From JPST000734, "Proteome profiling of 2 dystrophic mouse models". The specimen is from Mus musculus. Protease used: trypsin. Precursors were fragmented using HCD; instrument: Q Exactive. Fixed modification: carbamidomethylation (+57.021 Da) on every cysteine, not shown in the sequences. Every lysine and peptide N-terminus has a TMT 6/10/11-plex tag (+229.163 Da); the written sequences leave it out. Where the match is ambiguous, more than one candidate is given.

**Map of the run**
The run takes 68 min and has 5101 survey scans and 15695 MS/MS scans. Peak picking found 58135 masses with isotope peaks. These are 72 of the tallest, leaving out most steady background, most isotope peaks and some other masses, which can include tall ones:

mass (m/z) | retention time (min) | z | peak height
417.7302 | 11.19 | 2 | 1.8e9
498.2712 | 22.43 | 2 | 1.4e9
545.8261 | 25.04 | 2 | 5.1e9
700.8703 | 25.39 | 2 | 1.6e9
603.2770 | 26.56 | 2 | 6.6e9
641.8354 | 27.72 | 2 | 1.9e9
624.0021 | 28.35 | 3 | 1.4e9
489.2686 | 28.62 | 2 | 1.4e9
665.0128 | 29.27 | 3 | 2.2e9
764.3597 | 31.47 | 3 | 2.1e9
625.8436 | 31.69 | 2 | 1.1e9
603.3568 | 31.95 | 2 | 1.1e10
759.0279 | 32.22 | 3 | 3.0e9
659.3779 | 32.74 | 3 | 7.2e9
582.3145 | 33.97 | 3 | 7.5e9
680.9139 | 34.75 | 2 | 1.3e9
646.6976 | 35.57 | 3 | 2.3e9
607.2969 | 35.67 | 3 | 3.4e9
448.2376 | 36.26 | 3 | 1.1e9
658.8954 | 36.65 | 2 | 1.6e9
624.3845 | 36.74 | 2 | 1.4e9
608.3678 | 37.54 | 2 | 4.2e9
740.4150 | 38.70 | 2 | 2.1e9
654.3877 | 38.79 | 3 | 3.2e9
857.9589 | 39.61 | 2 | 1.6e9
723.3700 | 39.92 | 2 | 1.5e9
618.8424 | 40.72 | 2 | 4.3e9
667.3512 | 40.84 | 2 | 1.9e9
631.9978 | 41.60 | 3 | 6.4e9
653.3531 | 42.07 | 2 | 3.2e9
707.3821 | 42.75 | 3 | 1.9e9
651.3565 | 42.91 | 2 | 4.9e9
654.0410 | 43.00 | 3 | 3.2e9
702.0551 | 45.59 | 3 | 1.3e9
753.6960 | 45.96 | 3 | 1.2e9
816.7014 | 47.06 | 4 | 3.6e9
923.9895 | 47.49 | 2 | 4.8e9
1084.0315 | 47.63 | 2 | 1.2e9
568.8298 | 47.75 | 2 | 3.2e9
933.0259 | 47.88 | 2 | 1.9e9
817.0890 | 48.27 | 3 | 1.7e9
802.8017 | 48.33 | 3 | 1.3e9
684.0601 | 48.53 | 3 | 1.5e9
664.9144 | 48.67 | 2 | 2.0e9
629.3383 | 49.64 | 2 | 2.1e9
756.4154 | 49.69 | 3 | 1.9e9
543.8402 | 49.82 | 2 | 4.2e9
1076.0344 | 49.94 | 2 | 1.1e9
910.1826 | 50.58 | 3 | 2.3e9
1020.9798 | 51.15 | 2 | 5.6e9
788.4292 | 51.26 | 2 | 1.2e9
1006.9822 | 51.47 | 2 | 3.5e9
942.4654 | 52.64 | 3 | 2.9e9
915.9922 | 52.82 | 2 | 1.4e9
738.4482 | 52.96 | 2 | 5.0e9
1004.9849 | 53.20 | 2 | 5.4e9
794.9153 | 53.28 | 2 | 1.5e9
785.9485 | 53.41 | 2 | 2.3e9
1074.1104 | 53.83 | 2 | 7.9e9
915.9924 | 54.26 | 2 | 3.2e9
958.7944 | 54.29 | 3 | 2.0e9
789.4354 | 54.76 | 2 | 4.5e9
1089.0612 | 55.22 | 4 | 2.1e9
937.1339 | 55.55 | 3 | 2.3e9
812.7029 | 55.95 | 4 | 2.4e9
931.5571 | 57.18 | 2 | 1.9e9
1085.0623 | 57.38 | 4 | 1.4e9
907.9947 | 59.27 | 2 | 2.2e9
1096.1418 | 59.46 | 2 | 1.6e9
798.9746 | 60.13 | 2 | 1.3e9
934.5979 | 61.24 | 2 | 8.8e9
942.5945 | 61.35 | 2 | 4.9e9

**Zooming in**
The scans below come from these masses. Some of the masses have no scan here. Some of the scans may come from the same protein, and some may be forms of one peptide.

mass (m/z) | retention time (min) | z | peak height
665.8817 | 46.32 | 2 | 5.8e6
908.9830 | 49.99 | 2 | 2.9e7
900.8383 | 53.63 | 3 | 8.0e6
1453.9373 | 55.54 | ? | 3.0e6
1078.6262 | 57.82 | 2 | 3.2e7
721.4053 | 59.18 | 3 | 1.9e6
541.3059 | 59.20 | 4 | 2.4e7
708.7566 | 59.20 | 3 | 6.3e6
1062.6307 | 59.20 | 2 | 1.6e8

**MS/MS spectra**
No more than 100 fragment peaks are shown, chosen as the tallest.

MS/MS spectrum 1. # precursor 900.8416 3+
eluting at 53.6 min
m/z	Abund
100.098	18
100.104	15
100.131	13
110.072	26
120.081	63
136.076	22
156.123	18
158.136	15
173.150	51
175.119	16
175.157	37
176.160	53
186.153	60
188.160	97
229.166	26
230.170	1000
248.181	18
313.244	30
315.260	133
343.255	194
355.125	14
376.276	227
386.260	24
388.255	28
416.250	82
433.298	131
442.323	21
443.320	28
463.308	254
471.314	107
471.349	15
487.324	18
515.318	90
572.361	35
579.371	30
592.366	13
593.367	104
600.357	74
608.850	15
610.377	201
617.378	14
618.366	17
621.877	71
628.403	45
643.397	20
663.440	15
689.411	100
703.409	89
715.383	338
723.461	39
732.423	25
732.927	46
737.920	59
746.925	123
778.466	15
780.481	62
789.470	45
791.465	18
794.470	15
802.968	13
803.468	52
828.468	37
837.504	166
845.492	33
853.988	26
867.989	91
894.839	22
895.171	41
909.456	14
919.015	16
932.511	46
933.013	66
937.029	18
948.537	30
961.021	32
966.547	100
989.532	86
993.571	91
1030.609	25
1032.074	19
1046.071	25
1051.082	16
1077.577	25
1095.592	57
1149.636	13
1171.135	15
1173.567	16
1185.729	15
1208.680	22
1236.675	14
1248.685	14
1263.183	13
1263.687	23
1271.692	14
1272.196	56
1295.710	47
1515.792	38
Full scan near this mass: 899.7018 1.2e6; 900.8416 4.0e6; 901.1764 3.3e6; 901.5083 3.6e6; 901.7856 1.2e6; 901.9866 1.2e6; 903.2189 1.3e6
Suggested sequence: LQEDLKGYSIEEGGLFSK
Posterior probability: 0.99
Source protein: AFG1-like ATPase (Afg1l, Q3V384)
Ions assigned:
- 120.081: Imm-F
- 136.076: Imm-Y
- 230.170: whole tag
- 315.260: a1+
- 343.255: b1+
- 376.276: y1+
- 443.320: a2+
- 463.308: y2+
- 471.314: b2+
- 471.349: LK internal
- 572.361: a3+
- 592.366: y3-H2O+
- 593.367: b6++
- 600.357: b3+
- 610.377: y3+
- 621.877: b7++
- 643.397: DLKG internal
- 703.409: b8++
- 715.383: b4+
- 723.461: y4+
- 737.920: b9-H2O++
- 746.925: b9++
- 780.481: y5+
- 803.468: b10++
- 828.468: b5+
- 837.504: y6+
- 867.989: b11++
- 894.839: prec-H2O+++
- 895.171: prec-NH3+++
- 932.511: b12++
- 933.013: b12++ isotope
- 937.029: y13++
- 948.537: y7-H2O+
- 961.021: b13++
- 966.547: y7+
- 989.532: b14++
- 993.571: y14++
- 1046.071: b15++
- 1051.082: y15++
- 1077.577: y8-H2O+
- 1095.592: y8+
- 1185.729: b6+
- 1208.680: y9+
- 1295.710: y10+
- 1515.792: y12+

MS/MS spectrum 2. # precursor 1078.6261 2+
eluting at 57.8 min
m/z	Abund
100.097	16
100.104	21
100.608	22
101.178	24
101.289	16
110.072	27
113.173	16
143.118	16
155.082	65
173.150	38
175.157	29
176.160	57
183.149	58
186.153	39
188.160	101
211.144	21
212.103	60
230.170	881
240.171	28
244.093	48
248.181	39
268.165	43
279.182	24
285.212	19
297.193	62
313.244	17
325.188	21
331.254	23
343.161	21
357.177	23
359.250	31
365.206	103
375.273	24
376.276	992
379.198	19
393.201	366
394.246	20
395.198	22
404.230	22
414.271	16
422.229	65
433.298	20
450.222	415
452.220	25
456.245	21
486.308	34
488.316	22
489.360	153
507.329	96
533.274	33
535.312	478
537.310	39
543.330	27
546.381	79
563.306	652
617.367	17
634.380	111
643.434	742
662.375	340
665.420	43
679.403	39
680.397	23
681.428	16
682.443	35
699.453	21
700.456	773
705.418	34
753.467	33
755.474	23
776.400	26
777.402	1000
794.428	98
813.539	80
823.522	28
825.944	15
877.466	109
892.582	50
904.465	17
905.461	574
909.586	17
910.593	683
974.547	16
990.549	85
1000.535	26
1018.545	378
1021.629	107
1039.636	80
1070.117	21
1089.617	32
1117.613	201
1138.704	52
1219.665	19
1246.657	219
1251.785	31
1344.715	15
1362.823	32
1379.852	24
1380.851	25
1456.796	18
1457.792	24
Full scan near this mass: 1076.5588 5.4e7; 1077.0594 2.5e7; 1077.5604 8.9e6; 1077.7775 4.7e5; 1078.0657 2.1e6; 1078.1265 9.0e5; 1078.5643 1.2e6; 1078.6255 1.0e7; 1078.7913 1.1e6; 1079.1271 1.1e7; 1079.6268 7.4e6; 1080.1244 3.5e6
Suggested sequence: M(diox)GLVDQLVEPLGPGIK
Posterior probability: 0.90
Source protein: Trifunctional enzyme subunit alpha, mitochondrial (Hadha, Q8BMS1)
Ions assigned:
- 155.082: GP internal
- 183.149: PL-CO internal
- 211.144: PL internal
- 212.103: GPG internal
- 230.170: whole tag
- 244.093: DQ internal
- 268.165: PLG internal
- 325.188: LGPG internal
- 343.161: VDQ internal
- 357.177: DQL internal
- 359.250: y1-NH3+
- 365.206: a1+
- 376.276: y1+
- 393.201: b1+
- 422.229: a2+
- 450.222: b2+
- 456.245: LVDQ internal
- 489.360: y2+
- 535.312: a3+
- 546.381: y3+
- 563.306: b3+
- 634.380: a4+
- 643.434: y4+
- 662.375: b4+
- 681.428: y11-H2O++
- 700.456: y5+
- 777.402: b5+
- 813.539: y6+
- 877.466: a6+
- 905.461: b6+
- 910.593: y7+
- 990.549: a7+
- 1000.535: b7-H2O+
- 1018.545: b7+
- 1021.629: y8-H2O+
- 1039.636: y8+
- 1070.117: prec-NH3++
- 1089.617: a8+
- 1117.613: b8+
- 1138.704: y9+
- 1246.657: b9+
- 1251.785: y10+
- 1362.823: y11-NH3+
- 1379.852: y11+
- 1380.851: y11+ isotope
- 1456.796: b11+
- 1457.792: b11+ isotope

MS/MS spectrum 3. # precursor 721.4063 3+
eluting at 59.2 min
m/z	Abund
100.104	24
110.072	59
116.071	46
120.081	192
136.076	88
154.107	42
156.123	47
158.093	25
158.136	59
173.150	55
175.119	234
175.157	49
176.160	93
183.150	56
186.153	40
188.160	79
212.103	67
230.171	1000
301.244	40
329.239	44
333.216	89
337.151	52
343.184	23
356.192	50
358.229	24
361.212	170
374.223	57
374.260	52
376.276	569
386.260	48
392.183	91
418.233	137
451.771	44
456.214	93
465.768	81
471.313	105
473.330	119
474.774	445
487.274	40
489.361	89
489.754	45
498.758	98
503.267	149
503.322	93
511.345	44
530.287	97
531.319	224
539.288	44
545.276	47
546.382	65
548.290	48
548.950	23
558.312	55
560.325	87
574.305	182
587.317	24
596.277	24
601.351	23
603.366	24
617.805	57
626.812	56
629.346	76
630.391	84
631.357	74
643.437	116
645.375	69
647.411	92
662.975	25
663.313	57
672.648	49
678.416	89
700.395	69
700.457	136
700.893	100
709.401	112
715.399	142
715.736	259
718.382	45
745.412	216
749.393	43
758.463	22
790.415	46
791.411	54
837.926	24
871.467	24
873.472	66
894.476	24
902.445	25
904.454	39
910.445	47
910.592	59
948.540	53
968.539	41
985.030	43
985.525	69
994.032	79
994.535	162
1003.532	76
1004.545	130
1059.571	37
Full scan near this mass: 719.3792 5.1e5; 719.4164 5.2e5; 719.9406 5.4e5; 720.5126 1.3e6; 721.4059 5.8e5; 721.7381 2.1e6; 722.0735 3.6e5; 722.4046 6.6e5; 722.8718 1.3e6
Against scan 2, this peptide measures about 5.96 Da heavier. The peaks in common include scan 2's y1+, y2+, y3+, y4+, y5+ and y7+.
Suggested sequence: MGLVDQLVEPLGPGIK, carrying a calcium ion in place of two protons (+37.947 Da) at an undetermined site
Posterior probability: 0.90
Source protein: Trifunctional enzyme subunit alpha, mitochondrial (Hadha, Q8BMS1)
Ions assigned:
- 212.103: GPG internal
- 230.171: whole tag
- 333.216: a1+
- 361.212: b1+
- 376.276: y1+
- 418.233: b2+
- 489.361: y2+
- 503.322: a3+
- 530.287: y8-H2O++
- 531.319: b3+
- 546.382: y3+
- 630.391: b4+
- 643.437: y4+
- 645.375: y10++
- 700.395: y11-H2O++
- 700.457: y5+
- 700.893: y11-NH3++
- 709.401: y11++
- 715.399: prec-H2O+++
- 715.736: prec-NH3+++
- 745.412: b5+
- 873.472: b6+
- 910.592: y7+
- 968.539: b7-H2O+
- 1059.571: y8-H2O+

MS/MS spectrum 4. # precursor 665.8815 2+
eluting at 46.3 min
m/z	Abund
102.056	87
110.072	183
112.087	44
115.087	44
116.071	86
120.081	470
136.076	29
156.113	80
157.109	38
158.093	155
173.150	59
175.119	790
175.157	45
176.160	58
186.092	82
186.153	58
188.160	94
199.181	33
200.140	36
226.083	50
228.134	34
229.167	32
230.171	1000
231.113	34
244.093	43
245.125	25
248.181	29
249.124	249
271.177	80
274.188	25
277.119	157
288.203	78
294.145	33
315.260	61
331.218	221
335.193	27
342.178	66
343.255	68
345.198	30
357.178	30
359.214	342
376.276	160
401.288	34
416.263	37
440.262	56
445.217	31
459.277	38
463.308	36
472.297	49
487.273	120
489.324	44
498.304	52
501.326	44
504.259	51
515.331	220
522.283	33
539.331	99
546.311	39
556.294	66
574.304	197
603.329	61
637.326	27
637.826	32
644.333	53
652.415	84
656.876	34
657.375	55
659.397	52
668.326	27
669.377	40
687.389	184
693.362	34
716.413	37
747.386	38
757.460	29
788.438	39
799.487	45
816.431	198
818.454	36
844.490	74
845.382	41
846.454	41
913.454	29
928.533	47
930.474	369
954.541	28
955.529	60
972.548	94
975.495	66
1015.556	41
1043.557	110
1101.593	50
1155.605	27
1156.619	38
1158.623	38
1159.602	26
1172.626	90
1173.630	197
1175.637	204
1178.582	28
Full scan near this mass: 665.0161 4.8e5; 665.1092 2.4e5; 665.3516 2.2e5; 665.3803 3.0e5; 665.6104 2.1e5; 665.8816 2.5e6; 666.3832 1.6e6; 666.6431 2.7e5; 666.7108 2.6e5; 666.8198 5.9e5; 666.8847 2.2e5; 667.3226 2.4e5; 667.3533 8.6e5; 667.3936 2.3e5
Suggested sequence: EQSLENLIR
Posterior probability: 0.99
Source protein: Diphthine methyl ester synthase (Dph5, Q9CWQ0)
Ions assigned:
- 102.056: Imm-E
- 112.087: Imm-R-NH3
- 157.109: y1-H2O+
- 158.093: y1-NH3+
- 175.119: y1+
- 200.140: NL-CO internal
- 226.083: EN-H2O internal
- 228.134: NL internal
- 230.171: whole tag
- 244.093: EN internal
- 271.177: y2-NH3+
- 288.203: y2+
- 331.218: a1+
- 357.178: LEN internal
- 359.214: b1+
- 401.288: y3+
- 459.277: a2+
- 487.273: b2+
- 498.304: y4-NH3+
- 515.331: y4+
- 546.311: a3+
- 556.294: b3-H2O+
- 574.304: b3+
- 656.876: prec-H2O++
- 659.397: a4+
- 669.377: b4-H2O+
- 687.389: b4+
- 757.460: y6+
- 788.438: a5+
- 816.431: b5+
- 844.490: y7+
- 913.454: b6-NH3+
- 930.474: b6+
- 954.541: y8-H2O+
- 955.529: y8-NH3+
- 972.548: y8+
- 1043.557: b7+

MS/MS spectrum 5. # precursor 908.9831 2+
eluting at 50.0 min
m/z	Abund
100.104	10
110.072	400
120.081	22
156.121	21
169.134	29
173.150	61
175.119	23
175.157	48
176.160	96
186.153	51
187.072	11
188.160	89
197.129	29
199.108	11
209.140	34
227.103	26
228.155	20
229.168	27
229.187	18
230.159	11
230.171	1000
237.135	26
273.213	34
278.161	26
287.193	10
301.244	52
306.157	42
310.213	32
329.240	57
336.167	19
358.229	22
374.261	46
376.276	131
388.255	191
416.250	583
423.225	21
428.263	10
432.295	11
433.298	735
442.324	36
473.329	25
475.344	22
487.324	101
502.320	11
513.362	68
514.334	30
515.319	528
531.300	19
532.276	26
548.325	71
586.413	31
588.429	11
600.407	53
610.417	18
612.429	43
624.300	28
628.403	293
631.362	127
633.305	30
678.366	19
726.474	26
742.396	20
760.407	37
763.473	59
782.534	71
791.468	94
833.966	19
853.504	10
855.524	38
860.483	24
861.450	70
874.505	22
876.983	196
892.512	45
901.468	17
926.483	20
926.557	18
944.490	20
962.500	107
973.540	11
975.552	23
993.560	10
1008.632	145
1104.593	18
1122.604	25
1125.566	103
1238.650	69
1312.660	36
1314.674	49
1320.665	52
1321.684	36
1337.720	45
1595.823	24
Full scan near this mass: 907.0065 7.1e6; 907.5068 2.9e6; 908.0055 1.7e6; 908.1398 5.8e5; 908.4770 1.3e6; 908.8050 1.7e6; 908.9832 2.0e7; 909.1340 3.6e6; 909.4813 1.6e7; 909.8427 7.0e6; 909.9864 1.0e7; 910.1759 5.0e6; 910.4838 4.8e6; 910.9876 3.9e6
Suggested sequence: WVIYTTEM(ox)N(deam)GK
Posterior probability: 0.99
Source protein: NADH dehydrogenase [ubiquinone] 1 alpha subcomplex subunit 12 (Ndufa12, Q7TMF3)
Ions assigned:
- 230.171: whole tag
- 376.276: y1+
- 388.255: a1+
- 416.250: b1+
- 433.298: y2+
- 487.324: a2+
- 515.319: b2+
- 531.300: y3-NH3+
- 548.325: y3+
- 600.407: a3+
- 628.403: b3+
- 631.362: y4-CH4SO+
- 760.407: y5-CH4SO+
- 763.473: a4+
- 791.468: b4+
- 861.450: y6-CH4SO+
- 874.505: b5-H2O+
- 876.983: prec-CH4SO++
- 892.512: b5+
- 962.500: y7-CH4SO+
- 975.552: b6-H2O+
- 993.560: b6+
- 1104.593: b7-H2O+
- 1122.604: b7+
- 1125.566: y8-CH4SO+
- 1238.650: y9-CH4SO+
- 1320.665: b9-CH4SO+
- 1337.720: y10-CH4SO+

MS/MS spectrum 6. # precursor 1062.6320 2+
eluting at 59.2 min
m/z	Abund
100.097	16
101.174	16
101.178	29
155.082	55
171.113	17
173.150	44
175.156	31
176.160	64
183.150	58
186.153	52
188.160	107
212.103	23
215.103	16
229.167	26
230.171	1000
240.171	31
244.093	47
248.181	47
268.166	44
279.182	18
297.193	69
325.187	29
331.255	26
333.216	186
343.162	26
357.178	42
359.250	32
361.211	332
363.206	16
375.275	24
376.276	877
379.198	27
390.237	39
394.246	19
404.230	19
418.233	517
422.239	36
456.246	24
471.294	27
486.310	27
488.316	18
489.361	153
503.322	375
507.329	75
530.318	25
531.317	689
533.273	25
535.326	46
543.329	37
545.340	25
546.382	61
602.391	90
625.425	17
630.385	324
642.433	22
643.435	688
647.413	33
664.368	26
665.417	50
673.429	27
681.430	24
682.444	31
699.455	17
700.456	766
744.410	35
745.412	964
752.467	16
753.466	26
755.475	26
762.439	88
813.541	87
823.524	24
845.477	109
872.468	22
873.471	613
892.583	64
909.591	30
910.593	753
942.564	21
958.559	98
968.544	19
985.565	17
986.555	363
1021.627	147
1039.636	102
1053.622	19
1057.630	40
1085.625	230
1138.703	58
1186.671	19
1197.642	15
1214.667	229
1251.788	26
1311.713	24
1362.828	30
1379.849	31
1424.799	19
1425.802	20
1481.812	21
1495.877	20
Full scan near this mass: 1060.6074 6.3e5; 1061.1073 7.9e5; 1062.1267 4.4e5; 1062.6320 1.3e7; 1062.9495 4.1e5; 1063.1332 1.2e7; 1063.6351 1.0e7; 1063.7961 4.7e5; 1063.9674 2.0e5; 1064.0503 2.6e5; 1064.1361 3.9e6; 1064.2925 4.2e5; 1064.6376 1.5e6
Relative to scan 2, the neutral mass is about 31.99 Da lighter. The peaks in common include that scan's y4+, y5+, y6+, y7+, y8+, y9+, y10+ and y11+. Shifted by that mass: scan 2's b1+ to 361.211, b2+ to 418.233, b3+ to 531.317, b4+ to 630.385, b5+ to 745.412.
Suggested sequence: MGLVDQLVEPLGPGIK
Posterior probability: 0.99
Source protein: Trifunctional enzyme subunit alpha, mitochondrial (Hadha, Q8BMS1)
Ions assigned:
- 155.082: GP internal
- 171.113: GL internal
- 212.103: GPG internal
- 215.103: VD internal
- 230.171: whole tag
- 244.093: DQ internal
- 268.166: PLG internal
- 325.187: LGPG internal
- 333.216: a1+
- 343.162: VDQ internal
- 357.178: DQL internal
- 359.250: y1-NH3+
- 361.211: b1+
- 376.276: y1+
- 390.237: a2+
- 418.233: b2+
- 422.239: PLGPG internal
- 456.246: LVDQ internal
- 489.361: y2+
- 503.322: a3+
- 531.317: b3+
- 535.326: PLGPGI internal
- 546.382: y3+
- 602.391: a4+
- 625.425: y4-H2O+
- 630.385: b4+
- 643.435: y4+
- 700.456: y5+
- 745.412: b5+
- 813.541: y6+
- 845.477: a6+
- 873.471: b6+
- 910.593: y7+
- 958.559: a7+
- 968.544: b7-H2O+
- 986.555: b7+
- 1021.627: y8-H2O+
- 1039.636: y8+
- 1053.622: prec-H2O++
- 1057.630: a8+
- 1085.625: b8+
- 1138.703: y9+
- 1186.671: a9+
- 1197.642: b9-NH3+
- 1214.667: b9+
- 1251.788: y10+
- 1311.713: b10+
- 1362.828: y11-NH3+
- 1379.849: y11+
- 1424.799: b11+
- 1425.802: b11+ isotope
- 1481.812: b12+

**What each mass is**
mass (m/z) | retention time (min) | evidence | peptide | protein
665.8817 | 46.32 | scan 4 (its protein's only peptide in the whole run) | EQSLENLIR | Dph5 (rests on one peptide)
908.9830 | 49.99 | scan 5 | WVIYTTEM(ox)N(deam)GK | Ndufa12
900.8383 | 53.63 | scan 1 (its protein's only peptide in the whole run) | LQEDLKGYSIEEGGLFSK | Afg1l (rests on one peptide)
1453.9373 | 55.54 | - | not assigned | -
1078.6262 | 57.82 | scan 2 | M(diox)GLVDQLVEPLGPGIK | Hadha
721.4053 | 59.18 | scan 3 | MGLVDQLVEPLGPGIK plus a calcium ion in place of two protons (+37.947 Da), site not determined | Hadha
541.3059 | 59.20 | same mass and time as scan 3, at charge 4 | MGLVDQLVEPLGPGIK with a calcium ion in place of two protons (+37.947 Da); the site is not settled | Hadha
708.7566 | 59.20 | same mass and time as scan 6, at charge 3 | MGLVDQLVEPLGPGIK | Hadha
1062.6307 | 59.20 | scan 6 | MGLVDQLVEPLGPGIK | Hadha